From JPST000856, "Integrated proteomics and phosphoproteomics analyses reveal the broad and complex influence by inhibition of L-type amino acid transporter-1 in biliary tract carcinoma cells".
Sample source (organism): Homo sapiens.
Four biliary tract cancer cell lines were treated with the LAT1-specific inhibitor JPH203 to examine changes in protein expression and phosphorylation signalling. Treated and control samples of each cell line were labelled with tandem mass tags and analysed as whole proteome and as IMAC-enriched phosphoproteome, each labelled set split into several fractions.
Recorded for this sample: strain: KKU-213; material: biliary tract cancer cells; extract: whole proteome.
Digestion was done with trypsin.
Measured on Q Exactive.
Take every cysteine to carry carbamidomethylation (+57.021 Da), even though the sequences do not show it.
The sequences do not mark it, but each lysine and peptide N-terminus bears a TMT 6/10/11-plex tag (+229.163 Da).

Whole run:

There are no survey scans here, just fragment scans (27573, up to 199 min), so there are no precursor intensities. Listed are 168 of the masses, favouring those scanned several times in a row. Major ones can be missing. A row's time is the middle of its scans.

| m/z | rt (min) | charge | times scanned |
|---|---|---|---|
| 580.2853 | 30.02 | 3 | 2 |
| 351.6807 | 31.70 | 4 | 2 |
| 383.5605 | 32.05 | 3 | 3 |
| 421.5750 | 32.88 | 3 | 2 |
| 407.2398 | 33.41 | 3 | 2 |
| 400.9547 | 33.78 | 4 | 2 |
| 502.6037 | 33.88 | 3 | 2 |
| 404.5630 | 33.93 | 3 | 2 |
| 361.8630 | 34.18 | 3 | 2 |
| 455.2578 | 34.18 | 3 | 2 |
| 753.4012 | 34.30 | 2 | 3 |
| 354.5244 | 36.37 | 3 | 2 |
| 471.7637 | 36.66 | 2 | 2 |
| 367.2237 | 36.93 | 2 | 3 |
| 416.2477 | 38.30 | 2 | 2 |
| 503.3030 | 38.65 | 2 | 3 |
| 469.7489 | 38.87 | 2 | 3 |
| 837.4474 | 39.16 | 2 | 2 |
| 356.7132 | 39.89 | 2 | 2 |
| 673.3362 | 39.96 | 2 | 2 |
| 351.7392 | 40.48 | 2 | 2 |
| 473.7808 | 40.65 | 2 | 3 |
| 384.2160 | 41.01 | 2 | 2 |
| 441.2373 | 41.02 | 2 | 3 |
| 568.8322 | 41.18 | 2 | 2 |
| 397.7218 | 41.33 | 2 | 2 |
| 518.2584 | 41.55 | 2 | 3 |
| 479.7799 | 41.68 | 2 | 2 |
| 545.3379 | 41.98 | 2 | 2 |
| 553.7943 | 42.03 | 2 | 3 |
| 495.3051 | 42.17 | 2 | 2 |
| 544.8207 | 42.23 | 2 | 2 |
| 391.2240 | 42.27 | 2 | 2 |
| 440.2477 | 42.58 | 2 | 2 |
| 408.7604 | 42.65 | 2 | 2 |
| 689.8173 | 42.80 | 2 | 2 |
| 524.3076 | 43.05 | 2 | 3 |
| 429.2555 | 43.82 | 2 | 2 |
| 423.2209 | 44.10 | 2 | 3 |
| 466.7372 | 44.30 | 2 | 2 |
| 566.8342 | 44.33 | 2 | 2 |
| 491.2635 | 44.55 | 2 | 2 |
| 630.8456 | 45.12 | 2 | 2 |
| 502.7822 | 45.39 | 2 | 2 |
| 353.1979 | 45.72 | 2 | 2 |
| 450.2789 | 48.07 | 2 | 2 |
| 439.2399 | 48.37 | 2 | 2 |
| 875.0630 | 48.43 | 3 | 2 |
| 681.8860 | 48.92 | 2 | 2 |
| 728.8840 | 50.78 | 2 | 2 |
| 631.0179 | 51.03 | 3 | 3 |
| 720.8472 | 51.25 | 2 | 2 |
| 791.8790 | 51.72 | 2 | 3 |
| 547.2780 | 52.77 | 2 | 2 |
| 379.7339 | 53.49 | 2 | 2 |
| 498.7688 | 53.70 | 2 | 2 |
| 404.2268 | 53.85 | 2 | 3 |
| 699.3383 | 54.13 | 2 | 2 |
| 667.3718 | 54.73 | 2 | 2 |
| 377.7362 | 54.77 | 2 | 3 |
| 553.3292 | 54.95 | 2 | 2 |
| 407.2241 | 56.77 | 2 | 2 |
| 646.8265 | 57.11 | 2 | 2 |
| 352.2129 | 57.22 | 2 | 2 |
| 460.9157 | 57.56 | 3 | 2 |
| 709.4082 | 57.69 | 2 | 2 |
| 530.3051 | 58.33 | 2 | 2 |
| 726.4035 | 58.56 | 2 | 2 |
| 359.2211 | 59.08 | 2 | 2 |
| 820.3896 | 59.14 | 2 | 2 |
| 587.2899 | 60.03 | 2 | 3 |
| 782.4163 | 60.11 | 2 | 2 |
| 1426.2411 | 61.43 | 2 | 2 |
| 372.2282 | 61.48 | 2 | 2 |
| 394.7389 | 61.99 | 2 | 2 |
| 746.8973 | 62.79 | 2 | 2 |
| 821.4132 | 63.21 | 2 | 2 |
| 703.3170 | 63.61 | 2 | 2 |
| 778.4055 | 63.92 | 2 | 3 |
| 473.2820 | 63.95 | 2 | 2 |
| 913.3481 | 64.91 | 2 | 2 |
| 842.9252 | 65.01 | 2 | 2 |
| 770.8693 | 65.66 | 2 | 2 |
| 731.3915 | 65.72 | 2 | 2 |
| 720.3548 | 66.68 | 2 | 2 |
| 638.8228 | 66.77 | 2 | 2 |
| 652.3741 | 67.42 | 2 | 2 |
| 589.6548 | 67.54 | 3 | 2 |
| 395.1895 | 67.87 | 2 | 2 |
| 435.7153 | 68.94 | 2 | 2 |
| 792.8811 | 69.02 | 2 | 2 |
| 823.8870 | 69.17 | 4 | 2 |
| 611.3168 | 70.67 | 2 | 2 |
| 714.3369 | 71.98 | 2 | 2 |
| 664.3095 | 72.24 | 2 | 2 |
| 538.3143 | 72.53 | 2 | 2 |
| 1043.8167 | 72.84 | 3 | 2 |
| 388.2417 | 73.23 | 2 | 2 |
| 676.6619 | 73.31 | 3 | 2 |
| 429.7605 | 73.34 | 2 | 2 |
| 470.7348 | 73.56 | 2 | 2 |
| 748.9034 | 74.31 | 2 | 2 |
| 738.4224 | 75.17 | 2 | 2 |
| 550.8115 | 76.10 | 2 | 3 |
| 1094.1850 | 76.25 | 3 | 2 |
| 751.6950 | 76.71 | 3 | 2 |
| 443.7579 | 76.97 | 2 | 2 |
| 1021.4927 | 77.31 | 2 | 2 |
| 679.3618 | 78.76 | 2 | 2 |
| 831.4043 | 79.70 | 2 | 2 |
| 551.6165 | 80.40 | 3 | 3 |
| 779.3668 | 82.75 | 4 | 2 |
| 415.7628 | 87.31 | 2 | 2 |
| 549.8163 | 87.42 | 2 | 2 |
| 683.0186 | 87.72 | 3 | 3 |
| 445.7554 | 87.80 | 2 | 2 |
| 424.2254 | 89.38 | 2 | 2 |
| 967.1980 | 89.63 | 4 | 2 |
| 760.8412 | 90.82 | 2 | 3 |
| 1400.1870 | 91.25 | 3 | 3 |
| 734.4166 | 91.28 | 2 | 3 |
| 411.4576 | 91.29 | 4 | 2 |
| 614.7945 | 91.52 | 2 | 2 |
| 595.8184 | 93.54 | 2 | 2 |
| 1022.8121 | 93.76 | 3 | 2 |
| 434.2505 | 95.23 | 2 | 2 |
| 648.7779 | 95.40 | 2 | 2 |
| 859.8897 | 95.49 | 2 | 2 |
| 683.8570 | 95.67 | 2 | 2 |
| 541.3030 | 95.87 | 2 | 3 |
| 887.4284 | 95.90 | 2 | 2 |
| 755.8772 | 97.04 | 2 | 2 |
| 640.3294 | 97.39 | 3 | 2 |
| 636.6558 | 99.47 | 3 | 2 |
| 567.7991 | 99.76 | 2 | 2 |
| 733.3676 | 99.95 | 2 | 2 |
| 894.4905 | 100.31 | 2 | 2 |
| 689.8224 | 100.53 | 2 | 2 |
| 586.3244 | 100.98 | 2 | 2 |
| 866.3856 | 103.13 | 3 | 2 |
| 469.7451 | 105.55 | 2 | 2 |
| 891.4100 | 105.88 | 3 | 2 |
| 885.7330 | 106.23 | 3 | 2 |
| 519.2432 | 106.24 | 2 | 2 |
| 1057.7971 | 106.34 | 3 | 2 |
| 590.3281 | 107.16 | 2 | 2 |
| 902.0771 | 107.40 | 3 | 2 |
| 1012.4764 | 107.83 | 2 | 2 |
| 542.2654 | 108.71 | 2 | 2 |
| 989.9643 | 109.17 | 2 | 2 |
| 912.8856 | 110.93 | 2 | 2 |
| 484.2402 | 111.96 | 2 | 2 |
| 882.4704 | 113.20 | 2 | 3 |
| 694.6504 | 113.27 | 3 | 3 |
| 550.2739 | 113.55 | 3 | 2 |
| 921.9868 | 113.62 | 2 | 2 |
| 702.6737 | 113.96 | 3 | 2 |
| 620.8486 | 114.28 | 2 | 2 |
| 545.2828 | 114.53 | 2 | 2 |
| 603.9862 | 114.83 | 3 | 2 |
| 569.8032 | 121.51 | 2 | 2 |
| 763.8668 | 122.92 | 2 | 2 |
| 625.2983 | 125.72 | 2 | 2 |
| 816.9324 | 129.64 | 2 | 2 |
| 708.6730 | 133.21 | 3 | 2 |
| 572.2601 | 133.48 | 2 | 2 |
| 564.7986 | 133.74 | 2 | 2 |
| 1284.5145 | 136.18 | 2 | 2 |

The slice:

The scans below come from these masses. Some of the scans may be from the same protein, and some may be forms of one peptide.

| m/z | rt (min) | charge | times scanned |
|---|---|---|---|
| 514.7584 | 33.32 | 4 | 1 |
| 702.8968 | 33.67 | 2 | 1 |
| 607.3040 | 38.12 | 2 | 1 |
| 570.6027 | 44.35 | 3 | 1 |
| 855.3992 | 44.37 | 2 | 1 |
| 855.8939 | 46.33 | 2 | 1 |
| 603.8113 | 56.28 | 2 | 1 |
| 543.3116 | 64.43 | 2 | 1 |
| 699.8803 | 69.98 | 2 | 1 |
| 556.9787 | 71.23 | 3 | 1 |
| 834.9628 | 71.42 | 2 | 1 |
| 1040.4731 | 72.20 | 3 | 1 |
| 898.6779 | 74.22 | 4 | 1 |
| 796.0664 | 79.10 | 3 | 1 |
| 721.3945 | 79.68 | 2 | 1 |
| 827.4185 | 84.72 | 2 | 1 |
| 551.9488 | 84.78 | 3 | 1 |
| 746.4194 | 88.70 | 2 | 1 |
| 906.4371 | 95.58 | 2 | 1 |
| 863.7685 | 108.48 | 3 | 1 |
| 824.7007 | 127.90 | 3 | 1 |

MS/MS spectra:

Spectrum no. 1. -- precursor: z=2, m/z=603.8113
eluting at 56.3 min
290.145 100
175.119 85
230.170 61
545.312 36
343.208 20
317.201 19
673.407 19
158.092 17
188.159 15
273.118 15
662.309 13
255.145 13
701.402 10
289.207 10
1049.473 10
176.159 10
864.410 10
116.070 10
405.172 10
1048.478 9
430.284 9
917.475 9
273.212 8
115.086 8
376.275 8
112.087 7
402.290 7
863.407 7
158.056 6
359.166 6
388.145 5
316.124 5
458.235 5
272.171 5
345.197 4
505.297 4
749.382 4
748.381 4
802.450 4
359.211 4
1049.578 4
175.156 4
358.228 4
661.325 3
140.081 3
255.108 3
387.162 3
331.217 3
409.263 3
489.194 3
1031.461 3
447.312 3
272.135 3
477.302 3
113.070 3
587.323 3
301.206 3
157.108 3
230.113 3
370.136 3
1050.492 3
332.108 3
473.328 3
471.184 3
Peak annotations: 112.087 imm. R-NH3 | 157.108 y1-H2O | 158.092 y1-NH3 | 175.119 y1 | 230.170 tag ion | 272.135 y2-H2O | 273.118 y2-NH3 | 289.207 a1 | 290.145 y2 | 317.201 b1 | 332.108 TN(+0.98)D internal | 387.162 y3-H2O | 388.145 y3-NH3 | 402.290 a2 | 405.172 y3 | 430.284 b2 | 489.194 y4-NH3 | 545.312 b3 | 662.309 y6 | 673.407 a5 | 701.402 b5 | 802.450 b6 | 917.475 b7
Rank 1: SLDGVTN(+0.98)DR 99%
From: 7-dehydrocholesterol reductase (DHCR7, Q9UBM7)

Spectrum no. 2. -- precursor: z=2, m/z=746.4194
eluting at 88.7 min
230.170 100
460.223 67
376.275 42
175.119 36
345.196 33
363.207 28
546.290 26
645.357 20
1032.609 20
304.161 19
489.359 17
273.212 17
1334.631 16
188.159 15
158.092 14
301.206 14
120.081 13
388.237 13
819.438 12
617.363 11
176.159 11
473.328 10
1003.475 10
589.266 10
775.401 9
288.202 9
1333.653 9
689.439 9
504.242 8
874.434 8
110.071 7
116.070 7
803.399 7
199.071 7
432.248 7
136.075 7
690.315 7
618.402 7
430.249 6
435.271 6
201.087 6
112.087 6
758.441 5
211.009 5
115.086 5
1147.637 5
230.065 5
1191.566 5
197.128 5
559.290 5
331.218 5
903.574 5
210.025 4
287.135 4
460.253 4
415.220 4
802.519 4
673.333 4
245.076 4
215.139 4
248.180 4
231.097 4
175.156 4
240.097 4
Peak annotations: 230.170 tag ion | 345.196 b1 | 376.275 y1 | 415.220 ETLA internal | 460.223 b2 | 489.359 y2 | 589.266 b3 | 618.402 y3 | 689.439 y4 | 690.315 b4 | 775.401 a5 | 802.519 y5 | 803.399 b5 | 874.434 b6 | 903.574 y6 | 1003.475 b7 | 1032.609 y7 | 1147.637 y8
Rank 1: DN(+0.98)ETLAELK 99%
From: Tropomodulin-3 (TMOD3, Q9NYL9)

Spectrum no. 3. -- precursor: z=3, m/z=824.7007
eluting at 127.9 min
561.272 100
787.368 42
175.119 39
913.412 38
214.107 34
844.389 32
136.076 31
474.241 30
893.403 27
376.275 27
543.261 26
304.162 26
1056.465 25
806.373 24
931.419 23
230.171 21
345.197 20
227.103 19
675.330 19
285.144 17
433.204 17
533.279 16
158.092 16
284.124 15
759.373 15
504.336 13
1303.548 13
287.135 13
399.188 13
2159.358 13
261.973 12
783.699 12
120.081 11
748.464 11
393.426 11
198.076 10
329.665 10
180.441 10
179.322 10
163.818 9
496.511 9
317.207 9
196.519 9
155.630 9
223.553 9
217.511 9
Peak annotations: 136.076 imm. Y | 158.092 y1-NH3 | 175.119 y1 | 227.103 PE internal | 230.171 tag ion | 284.124 PEG internal | 287.135 y2-NH3 | 304.162 y2 | 345.197 b1 | 433.204 y3 | 474.241 b2 | 533.279 a3 | 543.261 b3-H2O | 561.272 b3 | 675.330 y5 | 759.373 a5 | 787.368 b5 | 806.373 y6 | 844.389 b6 | 893.403 y7 | 913.412 b7-H2O | 931.419 b7 | 1056.465 y8 | 1303.548 b11
Rank 1: DESPEGSAADDLYSMLEEER 99%
From: Large ribosomal subunit protein uL23m (MRPL23, Q16540)

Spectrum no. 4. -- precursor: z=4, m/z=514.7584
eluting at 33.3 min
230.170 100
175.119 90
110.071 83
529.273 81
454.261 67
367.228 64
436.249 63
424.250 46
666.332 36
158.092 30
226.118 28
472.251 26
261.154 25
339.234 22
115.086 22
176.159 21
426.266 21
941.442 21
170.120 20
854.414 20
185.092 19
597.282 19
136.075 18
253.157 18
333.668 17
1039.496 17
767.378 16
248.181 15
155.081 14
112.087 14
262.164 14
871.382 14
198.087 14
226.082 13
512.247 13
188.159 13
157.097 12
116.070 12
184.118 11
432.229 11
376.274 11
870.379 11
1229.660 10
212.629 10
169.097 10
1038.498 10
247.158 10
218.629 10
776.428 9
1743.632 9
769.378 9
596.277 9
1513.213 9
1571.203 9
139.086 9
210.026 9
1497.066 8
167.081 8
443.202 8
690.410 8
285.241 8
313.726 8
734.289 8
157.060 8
Peak annotations: 110.071 imm. H | 112.087 imm. R-NH3 | 155.081 GP internal | 157.097 SP-CO internal | 158.092 y1-NH3 | 167.081 SP-H2O internal | 169.097 PA internal | 175.119 y1 | 184.118 b1^2 | 185.092 SP internal | 218.629 b2-H2O^2 | 226.118 PQ internal | 230.170 tag ion | 333.668 y6^2 | 339.234 a1 | 367.228 b1 | 426.266 a2 | 436.249 b2-H2O | 454.261 b2 | 472.251 y4 | 512.247 y5-NH3 | 529.273 y5 | 666.332 y6 | 767.378 y7 | 776.428 b5 | 854.414 y8 | 941.442 y9 | 1038.498 y10
Rank 1: HSPPQQNPSSTHGPAER 99%
From: Sphingomyelin phosphodiesterase 2 (SMPD2, O60906)

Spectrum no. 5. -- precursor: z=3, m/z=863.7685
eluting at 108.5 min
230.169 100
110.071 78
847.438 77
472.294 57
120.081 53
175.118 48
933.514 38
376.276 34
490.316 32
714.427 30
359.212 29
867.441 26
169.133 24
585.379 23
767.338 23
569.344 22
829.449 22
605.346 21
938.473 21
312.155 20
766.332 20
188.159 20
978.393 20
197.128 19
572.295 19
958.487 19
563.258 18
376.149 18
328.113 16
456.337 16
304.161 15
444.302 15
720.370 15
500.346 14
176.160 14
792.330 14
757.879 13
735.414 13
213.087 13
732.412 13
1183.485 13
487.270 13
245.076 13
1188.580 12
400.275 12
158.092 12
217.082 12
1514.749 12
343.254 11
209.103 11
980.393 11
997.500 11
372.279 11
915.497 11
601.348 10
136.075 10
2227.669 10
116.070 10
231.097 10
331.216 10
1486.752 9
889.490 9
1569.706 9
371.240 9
Peak annotations: 110.071 imm. H | 120.081 imm. F | 230.169 tag ion | 376.276 y1 | 487.270 b3 | 490.316 y2 | 572.295 b8^2 | 605.346 y3 | 720.370 y4 | 757.879 b11^2 | 867.441 y5 | 938.473 y6 | 1486.752 a11 | 1514.749 b11
Rank 1: AADRLEEEIEEHAFDDNK 99%
From: Transmembrane and coiled-coil domain-containing protein 3 (TMCO3, Q6UWJ1)

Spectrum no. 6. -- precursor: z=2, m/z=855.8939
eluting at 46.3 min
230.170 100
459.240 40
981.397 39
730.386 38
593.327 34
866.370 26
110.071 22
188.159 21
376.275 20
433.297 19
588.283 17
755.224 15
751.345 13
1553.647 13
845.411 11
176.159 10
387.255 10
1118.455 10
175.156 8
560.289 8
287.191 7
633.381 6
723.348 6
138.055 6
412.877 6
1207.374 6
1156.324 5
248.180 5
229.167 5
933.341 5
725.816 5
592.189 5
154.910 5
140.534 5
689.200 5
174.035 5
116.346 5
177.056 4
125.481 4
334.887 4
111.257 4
Peak annotations: 110.071 imm. H | 230.170 tag ion | 287.191 b1 | 376.275 y1 | 433.297 y2 | 459.240 b3 | 560.289 a4 | 588.283 b4 | 593.327 y3 | 723.348 a5 | 730.386 y4 | 751.345 b5 | 845.411 y5 | 866.370 b6 | 981.397 b7 | 1118.455 b8
Rank 1: GGDEYDN(+0.98)HCGK 99%
From: Cation-dependent mannose-6-phosphate receptor (M6PR, P20645)

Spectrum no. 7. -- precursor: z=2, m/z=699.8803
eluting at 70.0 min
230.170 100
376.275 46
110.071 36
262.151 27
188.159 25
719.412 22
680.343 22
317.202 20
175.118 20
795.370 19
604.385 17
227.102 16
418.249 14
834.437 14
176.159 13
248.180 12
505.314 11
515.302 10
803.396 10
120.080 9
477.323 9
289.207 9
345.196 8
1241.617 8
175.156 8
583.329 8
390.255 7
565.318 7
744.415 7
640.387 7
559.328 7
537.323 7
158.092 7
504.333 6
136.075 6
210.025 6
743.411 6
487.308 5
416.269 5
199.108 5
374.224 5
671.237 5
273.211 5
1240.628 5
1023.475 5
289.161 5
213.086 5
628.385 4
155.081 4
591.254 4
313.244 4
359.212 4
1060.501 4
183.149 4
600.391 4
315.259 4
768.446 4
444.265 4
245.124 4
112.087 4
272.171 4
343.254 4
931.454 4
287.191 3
Peak annotations: 120.080 imm. F | 230.170 tag ion | 289.207 a1 | 317.202 b1 | 376.275 y1 | 390.255 a2 | 418.249 b2 | 487.308 y2-H2O | 505.314 y2 | 537.323 a3 | 565.318 b3 | 604.385 y3 | 680.343 b4 | 719.412 y4 | 795.370 b5 | 834.437 y5 | 1023.475 b7
Rank 1: STFN(+0.98)DVEK 99%
From: Activity-dependent neuroprotector homeobox protein (ADNP, Q9H2P0)

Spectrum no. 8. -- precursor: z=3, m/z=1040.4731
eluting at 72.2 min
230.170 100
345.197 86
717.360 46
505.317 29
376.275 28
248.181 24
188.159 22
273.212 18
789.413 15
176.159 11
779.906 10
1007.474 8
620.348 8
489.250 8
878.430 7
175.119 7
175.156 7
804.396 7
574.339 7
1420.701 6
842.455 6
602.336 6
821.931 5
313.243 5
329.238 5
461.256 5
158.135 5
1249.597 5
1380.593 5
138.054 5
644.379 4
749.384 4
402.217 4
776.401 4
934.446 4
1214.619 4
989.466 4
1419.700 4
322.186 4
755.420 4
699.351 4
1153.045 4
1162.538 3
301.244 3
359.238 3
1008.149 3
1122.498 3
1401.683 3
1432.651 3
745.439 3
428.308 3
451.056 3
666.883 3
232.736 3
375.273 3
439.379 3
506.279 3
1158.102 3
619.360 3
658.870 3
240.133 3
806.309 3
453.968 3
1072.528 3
Peak annotations: 230.170 tag ion | 345.197 b1 | 376.275 y1 | 402.217 b2 | 505.317 y2 | 602.336 y3-H2O | 620.348 y3 | 699.351 b5-H3PO4 | 749.384 y4 | 755.420 PGKQD internal | 878.430 y5 | 989.466 y6-H2O | 1007.474 y6 | 1122.498 y7 | 1153.045 y16-H2O^2 | 1380.593 y9
Rank 1: N(+0.98)GS(+79.97)LDSPGKQDTEEDEEEDEK 90%
From: Nuclear migration protein nudC (NUDC, Q9Y266)

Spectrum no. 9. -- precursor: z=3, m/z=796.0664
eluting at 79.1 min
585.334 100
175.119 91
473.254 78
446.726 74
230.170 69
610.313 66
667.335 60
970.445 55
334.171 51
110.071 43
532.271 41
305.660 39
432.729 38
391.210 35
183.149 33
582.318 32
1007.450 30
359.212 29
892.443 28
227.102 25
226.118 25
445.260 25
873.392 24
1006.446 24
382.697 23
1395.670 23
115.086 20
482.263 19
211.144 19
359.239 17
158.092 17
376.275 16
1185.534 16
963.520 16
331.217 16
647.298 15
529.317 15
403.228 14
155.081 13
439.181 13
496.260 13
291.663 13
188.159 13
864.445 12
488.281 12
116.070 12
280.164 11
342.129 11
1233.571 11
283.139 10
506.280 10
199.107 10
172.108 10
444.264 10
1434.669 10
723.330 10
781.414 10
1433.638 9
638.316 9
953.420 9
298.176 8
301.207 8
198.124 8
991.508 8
Peak annotations: 110.071 imm. H | 155.081 GP internal | 158.092 y1-NH3 | 175.119 y1 | 183.149 PL-CO internal | 198.124 PQ-CO internal | 199.107 PE-CO internal | 211.144 PL internal | 226.118 PQ internal | 227.102 PE internal | 230.170 tag ion | 280.164 PLS-H2O internal | 283.139 GPQ internal | 298.176 PLS internal | 305.660 b4^2 | 334.171 b5^2 | 342.129 PED internal | 382.697 b6^2 | 403.228 y3 | 439.181 PPED internal | 445.260 a3 | 446.726 b7^2 | 473.254 b3 | 496.260 b8^2 | 532.271 y4 | 582.318 a4 | 610.313 b4 | 647.298 y5 | 667.335 b5 | 864.445 a7 | 873.392 y7 | 892.443 b7 | 953.420 y8-NH3 | 963.520 a8 | 970.445 y8 | 991.508 b8 | 1185.534 y10 | 1395.670 y12
Rank 1: GGEHGPQVPLSQPPEDELDR 99%
From: Thyroid receptor-interacting protein 6 (TRIP6, Q15654)
Likely also present: EFCGPADPEIAR [z=2] - 359.239 y3 | 488.281 y4 | 506.280 b2 | 585.334 y5 | 723.330 b4 | 1006.446 b7

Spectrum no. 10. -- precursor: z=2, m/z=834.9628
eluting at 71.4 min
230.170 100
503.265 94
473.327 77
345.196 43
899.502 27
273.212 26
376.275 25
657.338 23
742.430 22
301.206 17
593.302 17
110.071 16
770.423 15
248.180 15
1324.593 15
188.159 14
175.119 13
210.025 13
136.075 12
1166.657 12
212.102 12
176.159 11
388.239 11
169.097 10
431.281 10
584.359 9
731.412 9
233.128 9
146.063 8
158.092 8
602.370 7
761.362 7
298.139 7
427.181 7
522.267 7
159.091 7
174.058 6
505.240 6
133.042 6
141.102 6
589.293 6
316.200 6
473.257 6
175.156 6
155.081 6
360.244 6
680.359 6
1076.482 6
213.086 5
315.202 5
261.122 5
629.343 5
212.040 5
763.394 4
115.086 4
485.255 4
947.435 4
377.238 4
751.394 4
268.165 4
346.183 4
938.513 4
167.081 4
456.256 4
Peak annotations: 141.102 PA-CO internal | 155.081 PG internal | 169.097 PA internal | 213.086 DP internal | 230.170 tag ion | 268.165 PGL internal | 273.212 a1 | 298.139 PAE internal | 301.206 b1 | 360.244 a2 | 376.275 y1 | 388.239 b2 | 427.181 PAEE internal | 473.327 y2 | 485.255 b3-H2O | 503.265 b3 | 584.359 y3-H2O | 602.370 y3 | 629.343 a5 | 657.338 b5 | 731.412 y4 | 742.430 a6 | 770.423 b6 | 899.502 y6 | 938.513 b8 | 1166.657 y9
Rank 1: ASDPGLPAEEPK 99%
From: Multifunctional protein CAD (CAD, P27708)

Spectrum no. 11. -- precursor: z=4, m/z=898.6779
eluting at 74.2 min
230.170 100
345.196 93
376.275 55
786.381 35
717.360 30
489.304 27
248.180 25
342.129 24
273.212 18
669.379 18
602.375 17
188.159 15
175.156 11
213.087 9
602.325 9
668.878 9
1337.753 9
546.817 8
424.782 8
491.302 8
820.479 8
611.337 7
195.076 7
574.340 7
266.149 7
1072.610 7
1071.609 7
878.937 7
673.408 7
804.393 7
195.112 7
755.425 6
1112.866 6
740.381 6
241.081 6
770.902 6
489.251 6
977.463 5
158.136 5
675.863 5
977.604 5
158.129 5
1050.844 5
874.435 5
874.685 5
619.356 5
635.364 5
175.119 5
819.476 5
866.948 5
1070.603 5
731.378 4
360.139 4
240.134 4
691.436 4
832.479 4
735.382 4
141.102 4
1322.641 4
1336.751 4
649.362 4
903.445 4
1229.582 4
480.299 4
Against scan 8, the neutral mass is about 472.29 Da heavier. The peaks in common include that scan's b1 and y1. Moved by the same mass: scan 8's y2 to 977.604 (y4 here).
Peak annotations: 230.170 tag ion | 342.129 TEE-H2O internal | 345.196 b1 | 360.139 TEE internal | 376.275 y1 | 424.782 y3^2 | 480.299 y4-H2O^2 | 489.251 b3 | 489.304 y4^2 | 491.302 y2 | 546.817 y5^2 | 611.337 y6^2 | 649.362 b9-H3PO4^2 | 675.863 y7^2 | 717.360 b5 | 731.378 y8-H2O^2 | 740.381 y8^2 | 755.425 PGKQD internal | 770.902 b11-H3PO4^2 | 786.381 b6-H3PO4 | 903.445 y17^3 | 977.463 y12^2 | 977.604 y4
Rank 1: N(+0.98)GSLDS(+79.97)PGKQDTEEDEEEDEKDK 90%
From: Nuclear migration protein nudC (NUDC, Q9Y266)

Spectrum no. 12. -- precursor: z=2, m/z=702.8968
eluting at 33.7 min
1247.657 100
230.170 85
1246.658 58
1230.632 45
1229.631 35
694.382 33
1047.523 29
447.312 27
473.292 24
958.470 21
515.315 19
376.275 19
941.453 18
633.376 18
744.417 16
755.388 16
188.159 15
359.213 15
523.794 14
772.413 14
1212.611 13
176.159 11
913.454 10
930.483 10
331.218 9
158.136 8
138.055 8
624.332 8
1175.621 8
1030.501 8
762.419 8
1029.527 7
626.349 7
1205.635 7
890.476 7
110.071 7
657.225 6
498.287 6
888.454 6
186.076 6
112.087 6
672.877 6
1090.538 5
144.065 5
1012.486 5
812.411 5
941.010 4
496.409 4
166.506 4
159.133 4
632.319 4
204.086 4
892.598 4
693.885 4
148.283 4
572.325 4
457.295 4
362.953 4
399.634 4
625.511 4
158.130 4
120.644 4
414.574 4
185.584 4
Peak annotations: 112.087 imm. R-NH3 | 230.170 tag ion | 331.218 a1 | 359.213 b1 | 376.275 y1 | 447.312 y2 | 498.287 b2-NH3 | 515.315 b2 | 523.794 y7^2 | 626.349 b3-NH3 | 633.376 y4 | 693.885 p-H2O^2 | 694.382 p-NH3^2 | 744.417 a4 | 755.388 b4-NH3 | 762.419 y5 | 772.413 b4 | 812.411 b5-NH3 | 890.476 y6 | 930.483 a6 | 941.453 b6-NH3 | 958.470 b6 | 1012.486 b7-NH3
Rank 1: ERQEGEAK 99%
From: DNA repair protein RAD50 (RAD50, Q92878)

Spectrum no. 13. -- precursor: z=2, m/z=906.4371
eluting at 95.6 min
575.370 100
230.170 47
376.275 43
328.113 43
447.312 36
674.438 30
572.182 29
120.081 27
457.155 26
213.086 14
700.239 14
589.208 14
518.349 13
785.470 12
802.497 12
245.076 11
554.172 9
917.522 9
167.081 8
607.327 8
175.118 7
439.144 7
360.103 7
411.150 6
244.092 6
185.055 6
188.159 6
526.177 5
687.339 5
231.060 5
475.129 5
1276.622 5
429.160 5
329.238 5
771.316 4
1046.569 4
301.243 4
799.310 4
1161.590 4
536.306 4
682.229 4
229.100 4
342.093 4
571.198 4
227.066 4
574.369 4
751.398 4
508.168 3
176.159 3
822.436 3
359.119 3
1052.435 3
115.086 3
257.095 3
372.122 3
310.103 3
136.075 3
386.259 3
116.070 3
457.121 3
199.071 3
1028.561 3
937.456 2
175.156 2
Peak annotations: none
Rank 1: unidentified

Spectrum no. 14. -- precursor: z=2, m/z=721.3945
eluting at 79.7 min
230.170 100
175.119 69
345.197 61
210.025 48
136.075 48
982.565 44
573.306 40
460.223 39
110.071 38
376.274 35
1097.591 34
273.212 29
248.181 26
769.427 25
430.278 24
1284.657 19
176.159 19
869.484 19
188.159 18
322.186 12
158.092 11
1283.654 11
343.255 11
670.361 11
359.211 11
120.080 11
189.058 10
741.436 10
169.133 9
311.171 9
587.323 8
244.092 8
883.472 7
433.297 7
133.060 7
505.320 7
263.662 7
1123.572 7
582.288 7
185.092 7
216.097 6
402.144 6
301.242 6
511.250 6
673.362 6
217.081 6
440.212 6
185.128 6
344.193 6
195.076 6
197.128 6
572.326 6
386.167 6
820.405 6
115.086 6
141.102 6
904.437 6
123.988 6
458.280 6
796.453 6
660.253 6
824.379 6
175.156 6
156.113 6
Peak annotations: 158.092 y1-NH3 | 175.119 y1 | 230.170 tag ion | 311.171 PVN internal | 345.197 b1 | 386.167 NEAA internal | 430.278 y4 | 440.212 PVNE internal | 460.223 b2 | 511.250 PVNEA internal | 573.306 b3 | 582.288 PVNEAA internal | 670.361 b4 | 673.362 y6 | 741.436 a5 | 769.427 b5 | 869.484 y8 | 883.472 b6 | 982.565 y9 | 1097.591 y10
Rank 1: N(+0.98)DLPVNEAAIR 99%
From: Mitochondrial fission regulator 2 (MTFR2, Q6P444)

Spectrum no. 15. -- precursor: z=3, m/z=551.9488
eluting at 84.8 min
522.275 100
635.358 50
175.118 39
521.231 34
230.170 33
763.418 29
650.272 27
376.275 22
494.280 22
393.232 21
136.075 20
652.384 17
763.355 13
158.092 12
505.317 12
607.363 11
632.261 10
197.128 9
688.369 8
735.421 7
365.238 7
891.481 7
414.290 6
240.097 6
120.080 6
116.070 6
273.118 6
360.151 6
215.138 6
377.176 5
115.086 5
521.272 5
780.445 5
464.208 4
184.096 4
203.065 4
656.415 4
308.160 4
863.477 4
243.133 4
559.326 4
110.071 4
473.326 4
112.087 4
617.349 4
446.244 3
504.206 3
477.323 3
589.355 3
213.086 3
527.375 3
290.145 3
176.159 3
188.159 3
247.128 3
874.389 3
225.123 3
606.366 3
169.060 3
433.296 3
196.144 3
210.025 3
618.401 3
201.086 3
Peak annotations: 112.087 imm. R-NH3 | 136.075 imm. Y | 158.092 y1-NH3 | 175.118 y1 | 203.065 SD internal | 215.138 EL-CO internal | 225.123 EL-H2O internal | 230.170 tag ion | 243.133 EL internal | 273.118 y2-NH3 | 290.145 y2 | 360.151 y3-NH3 | 365.238 a1 | 377.176 y3 | 393.232 b1 | 464.208 y4 | 494.280 a2 | 504.206 y5-NH3 | 521.231 y5 | 522.275 b2 | 607.363 a3 | 617.349 b3-H2O | 632.261 y6-H2O | 635.358 b3 | 650.272 y6 | 735.421 a4 | 763.355 y7 | 763.418 b4 | 863.477 a5 | 874.389 y8-NH3 | 891.481 b5
Rank 1: YELQQLEGSSDR 99%
From: DNA repair protein RAD50 (RAD50, Q92878)

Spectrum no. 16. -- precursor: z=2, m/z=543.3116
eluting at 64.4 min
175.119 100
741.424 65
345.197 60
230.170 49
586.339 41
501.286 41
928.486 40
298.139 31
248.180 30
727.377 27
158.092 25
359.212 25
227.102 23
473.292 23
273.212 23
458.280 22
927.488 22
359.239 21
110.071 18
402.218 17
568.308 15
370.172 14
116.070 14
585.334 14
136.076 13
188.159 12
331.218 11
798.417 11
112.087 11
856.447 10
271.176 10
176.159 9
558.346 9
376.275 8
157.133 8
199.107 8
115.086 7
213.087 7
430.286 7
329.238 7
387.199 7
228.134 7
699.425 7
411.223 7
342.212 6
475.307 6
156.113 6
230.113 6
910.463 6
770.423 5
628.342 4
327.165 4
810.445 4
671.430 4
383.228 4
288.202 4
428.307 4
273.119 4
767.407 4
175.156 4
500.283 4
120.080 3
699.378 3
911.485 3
Peak annotations: 112.087 imm. R-NH3 | 158.092 y1-NH3 | 175.119 y1 | 199.107 PE-CO internal | 227.102 PE internal | 230.170 tag ion | 271.176 y2-NH3 | 288.202 y2 | 298.139 PEA internal | 342.212 y3-NH3 | 345.197 b1 | 359.239 y3 | 402.218 b2 | 411.223 PEAL internal | 473.292 a3 | 501.286 b3 | 568.308 y5-NH3 | 585.334 y5 | 727.377 b5 | 741.424 y7 | 770.423 a6 | 798.417 b6
Rank 1: N(+0.98)GVPEALR 99%
From: Rab GTPase-activating protein 1 (RABGAP1, Q9Y3P9)

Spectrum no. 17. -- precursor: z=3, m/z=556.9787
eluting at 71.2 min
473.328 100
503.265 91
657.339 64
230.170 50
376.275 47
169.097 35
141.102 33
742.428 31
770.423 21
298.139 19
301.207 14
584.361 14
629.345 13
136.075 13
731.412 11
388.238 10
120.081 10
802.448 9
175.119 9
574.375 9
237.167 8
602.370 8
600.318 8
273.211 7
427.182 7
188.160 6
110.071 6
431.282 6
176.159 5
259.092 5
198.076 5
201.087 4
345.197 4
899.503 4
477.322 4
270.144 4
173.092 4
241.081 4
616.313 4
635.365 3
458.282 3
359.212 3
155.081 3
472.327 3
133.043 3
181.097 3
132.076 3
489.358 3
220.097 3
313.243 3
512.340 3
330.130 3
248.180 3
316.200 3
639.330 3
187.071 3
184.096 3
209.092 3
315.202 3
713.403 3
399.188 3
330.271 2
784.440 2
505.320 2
The same neutral mass as scan 10, in a different charge state and at about the same time. Shared peaks include scan 10's b3, b5, b6, y1, y2, y3, y4 and y6.
Peak annotations: 141.102 PA-CO internal | 155.081 PG internal | 169.097 PA internal | 173.092 AE-CO internal | 201.087 AE internal | 230.170 tag ion | 237.167 y2^2 | 241.081 EE-H2O internal | 259.092 EE internal | 273.211 a1 | 298.139 PAE internal | 301.207 b1 | 330.130 AEE internal | 376.275 y1 | 388.238 b2 | 427.182 PAEE internal | 473.328 y2 | 503.265 b3 | 584.361 y3-H2O | 600.318 b4 | 602.370 y3 | 629.345 a5 | 639.330 b5-H2O | 657.339 b5 | 713.403 y4-H2O | 731.412 y4 | 742.428 a6 | 770.423 b6 | 784.440 y5-H2O | 802.448 y5 | 899.503 y6
Rank 1: ASDPGLPAEEPK 99%
From: Multifunctional protein CAD (CAD, P27708)

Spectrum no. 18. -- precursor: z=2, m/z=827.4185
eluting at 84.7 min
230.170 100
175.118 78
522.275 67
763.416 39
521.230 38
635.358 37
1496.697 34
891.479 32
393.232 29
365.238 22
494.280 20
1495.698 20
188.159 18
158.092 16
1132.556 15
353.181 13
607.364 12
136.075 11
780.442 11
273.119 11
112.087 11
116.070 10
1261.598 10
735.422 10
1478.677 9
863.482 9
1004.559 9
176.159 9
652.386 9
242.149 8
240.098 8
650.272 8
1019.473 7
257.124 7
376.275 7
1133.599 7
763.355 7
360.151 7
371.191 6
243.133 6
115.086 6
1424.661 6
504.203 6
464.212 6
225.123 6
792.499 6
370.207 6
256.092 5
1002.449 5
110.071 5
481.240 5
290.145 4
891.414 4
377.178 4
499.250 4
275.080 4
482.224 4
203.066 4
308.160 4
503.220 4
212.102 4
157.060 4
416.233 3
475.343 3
Same neutral mass as scan 15, in a different charge state and at about the same time. The peaks in common include scan 15's b5, y1, y2, y3, y4, y5, y6 and y7.
Peak annotations: 112.087 imm. R-NH3 | 136.075 imm. Y | 158.092 y1-NH3 | 175.118 y1 | 203.066 SD internal | 225.123 EL-H2O internal | 230.170 tag ion | 242.149 LQ internal | 243.133 EL internal | 257.124 QQ internal | 273.119 y2-NH3 | 290.145 y2 | 353.181 ELQ-H2O internal | 360.151 y3-NH3 | 365.238 a1 | 370.207 LQQ internal | 371.191 ELQ internal | 377.178 y3 | 393.232 b1 | 464.212 y4 | 494.280 a2 | 499.250 ELQQ internal | 503.220 y5-H2O | 504.203 y5-NH3 | 521.230 y5 | 522.275 b2 | 607.364 a3 | 635.358 b3 | 650.272 y6 | 735.422 a4 | 763.355 y7 | 763.416 b4 | 863.482 a5 | 891.414 y8 | 891.479 b5 | 1002.449 y9-NH3 | 1004.559 b6 | 1019.473 y9 | 1132.556 y10 | 1133.599 b7 | 1261.598 y11
Rank 1: YELQQLEGSSDR 99%
From: DNA repair protein RAD50 (RAD50, Q92878)

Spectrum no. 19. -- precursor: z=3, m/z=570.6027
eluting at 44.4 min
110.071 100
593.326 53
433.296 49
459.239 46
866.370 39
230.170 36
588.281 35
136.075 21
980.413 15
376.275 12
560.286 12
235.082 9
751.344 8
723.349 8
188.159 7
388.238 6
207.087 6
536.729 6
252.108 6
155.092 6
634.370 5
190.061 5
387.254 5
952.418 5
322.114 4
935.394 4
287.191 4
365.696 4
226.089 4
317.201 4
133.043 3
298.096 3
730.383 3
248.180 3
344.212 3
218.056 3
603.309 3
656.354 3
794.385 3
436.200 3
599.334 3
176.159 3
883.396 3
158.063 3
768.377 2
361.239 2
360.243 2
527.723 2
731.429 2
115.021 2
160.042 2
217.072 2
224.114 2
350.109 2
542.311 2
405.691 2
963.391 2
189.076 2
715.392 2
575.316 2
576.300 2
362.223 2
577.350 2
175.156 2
Against scan 6, this peptide measures about 0.99 Da lighter. The peaks in common include that scan's b3, b4, b5, b6, y1, y2, y3 and y4. Moved by the same mass: that scan's b7 to 980.413.
Peak annotations: 110.071 imm. H | 133.043 imm. C(cam) | 136.075 imm. Y | 224.114 NH-CO internal | 230.170 tag ion | 252.108 NH internal | 287.191 b1 | 298.096 HC internal | 344.212 b2 | 365.696 y4^2 | 376.275 y1 | 433.296 y2 | 459.239 b3 | 560.286 a4 | 575.316 y3-H2O | 576.300 y3-NH3 | 588.281 b4 | 593.326 y3 | 723.349 a5 | 730.383 y4 | 751.344 b5 | 866.370 b6 | 952.418 a7 | 963.391 b7-NH3 | 980.413 b7
Rank 1: GGDEYDNHCGK 99%
From: Cation-dependent mannose-6-phosphate receptor (M6PR, P20645)

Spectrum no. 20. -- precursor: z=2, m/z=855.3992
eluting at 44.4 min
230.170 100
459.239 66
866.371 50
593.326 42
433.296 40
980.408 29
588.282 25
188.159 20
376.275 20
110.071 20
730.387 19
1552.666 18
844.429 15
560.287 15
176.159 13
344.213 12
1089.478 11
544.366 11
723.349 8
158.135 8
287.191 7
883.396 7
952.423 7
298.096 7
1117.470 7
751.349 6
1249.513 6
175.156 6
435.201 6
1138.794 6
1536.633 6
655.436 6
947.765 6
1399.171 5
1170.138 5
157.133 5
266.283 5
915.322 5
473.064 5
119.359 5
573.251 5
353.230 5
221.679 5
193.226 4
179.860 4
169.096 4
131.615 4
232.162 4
The same neutral mass as scan 19, at another charge and at about the same time. Recurring here: scan 19's b4, b5, b6, b7, y1, y2, y3 and y4.
Peak annotations: 110.071 imm. H | 230.170 tag ion | 287.191 b1 | 298.096 HC internal | 344.213 b2 | 376.275 y1 | 433.296 y2 | 459.239 b3 | 560.287 a4 | 588.282 b4 | 593.326 y3 | 723.349 a5 | 730.387 y4 | 751.349 b5 | 844.429 y5 | 866.371 b6 | 952.423 a7 | 980.408 b7 | 1089.478 a8 | 1117.470 b8
Rank 1: GGDEYDNHCGK 99%
From: Cation-dependent mannose-6-phosphate receptor (M6PR, P20645)

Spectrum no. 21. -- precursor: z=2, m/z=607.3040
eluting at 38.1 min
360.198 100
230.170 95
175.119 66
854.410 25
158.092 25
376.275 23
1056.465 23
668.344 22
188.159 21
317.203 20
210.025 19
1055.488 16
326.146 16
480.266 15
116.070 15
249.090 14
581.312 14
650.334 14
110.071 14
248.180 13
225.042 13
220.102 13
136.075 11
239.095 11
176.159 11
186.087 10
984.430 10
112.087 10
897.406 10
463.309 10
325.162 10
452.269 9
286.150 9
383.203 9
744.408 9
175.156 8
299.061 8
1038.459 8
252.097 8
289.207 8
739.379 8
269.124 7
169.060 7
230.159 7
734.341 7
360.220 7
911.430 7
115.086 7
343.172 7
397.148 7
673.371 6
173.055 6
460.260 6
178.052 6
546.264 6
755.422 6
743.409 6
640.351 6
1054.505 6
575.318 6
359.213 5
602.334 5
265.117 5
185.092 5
Peak annotations: 112.087 imm. R-NH3 | 136.075 imm. Y | 158.092 y1-NH3 | 173.055 DG internal | 175.119 y1 | 186.087 GQ internal | 230.170 tag ion | 265.117 YT internal | 286.150 y2-NH3 | 289.207 a1 | 317.203 b1 | 343.172 y3-NH3 | 360.198 y3 | 452.269 a2 | 480.266 b2 | 546.264 y5 | 581.312 b3 | 640.351 a4 | 650.334 b4-H2O | 668.344 b4 | 734.341 y7 | 739.379 b5 | 854.410 b6 | 897.406 y8 | 911.430 b7
Rank 1: SYTSADGQR 99%
From: 7-dehydrocholesterol reductase (DHCR7, Q9UBM7)

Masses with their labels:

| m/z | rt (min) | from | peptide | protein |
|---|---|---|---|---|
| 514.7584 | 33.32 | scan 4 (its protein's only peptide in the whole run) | HSPPQQNPSSTHGPAER | SMPD2 (rests on one peptide) |
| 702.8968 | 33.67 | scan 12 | ERQEGEAK | RAD50 |
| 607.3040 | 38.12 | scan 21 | SYTSADGQR | DHCR7 |
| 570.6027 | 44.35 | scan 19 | GGDEYDNHCGK | M6PR |
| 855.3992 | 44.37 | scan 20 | GGDEYDNHCGK | M6PR |
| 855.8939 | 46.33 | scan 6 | GGDEYDN(+0.98)HCGK | M6PR |
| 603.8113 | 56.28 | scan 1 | SLDGVTN(+0.98)DR | DHCR7 |
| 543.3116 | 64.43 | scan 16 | N(+0.98)GVPEALR | RABGAP1 |
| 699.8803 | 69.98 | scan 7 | STFN(+0.98)DVEK | ADNP |
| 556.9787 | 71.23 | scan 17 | ASDPGLPAEEPK | CAD |
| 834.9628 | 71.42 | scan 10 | ASDPGLPAEEPK | CAD |
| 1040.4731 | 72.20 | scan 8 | N(+0.98)GS(+79.97)LDSPGKQDTEEDEEEDEK | NUDC |
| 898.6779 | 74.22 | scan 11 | N(+0.98)GSLDS(+79.97)PGKQDTEEDEEEDEKDK | NUDC |
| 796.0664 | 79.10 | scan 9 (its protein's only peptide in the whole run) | GGEHGPQVPLSQPPEDELDR | TRIP6 (rests on one peptide) |
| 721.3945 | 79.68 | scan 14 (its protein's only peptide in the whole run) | N(+0.98)DLPVNEAAIR | MTFR2 (rests on one peptide) |
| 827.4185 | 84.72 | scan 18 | YELQQLEGSSDR | RAD50 |
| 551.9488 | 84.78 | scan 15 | YELQQLEGSSDR | RAD50 |
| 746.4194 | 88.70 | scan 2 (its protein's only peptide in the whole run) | DN(+0.98)ETLAELK | TMOD3 (rests on one peptide) |
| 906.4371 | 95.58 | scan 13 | unassigned | - |
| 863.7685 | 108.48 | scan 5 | AADRLEEEIEEHAFDDNK | TMCO3 |
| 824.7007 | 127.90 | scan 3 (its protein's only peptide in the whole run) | DESPEGSAADDLYSMLEEER | MRPL23 (rests on one peptide) |

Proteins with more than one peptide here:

- Scans 1 and 21: 2 peptides of 7-dehydrocholesterol reductase (DHCR7, Q9UBM7). These scans cover residues 14-22 and 381-389 of its 475 residues.
- Scans 8 and 11: 2 peptides of Nuclear migration protein nudC (NUDC, Q9Y266). These scans cover residues 134-156 of its 331 residues.
- Scans 12, 15 and 18: 2 peptides of DNA repair protein RAD50 (RAD50, Q92878). These scans cover residues 402-409 and 462-473 of its 1312 residues.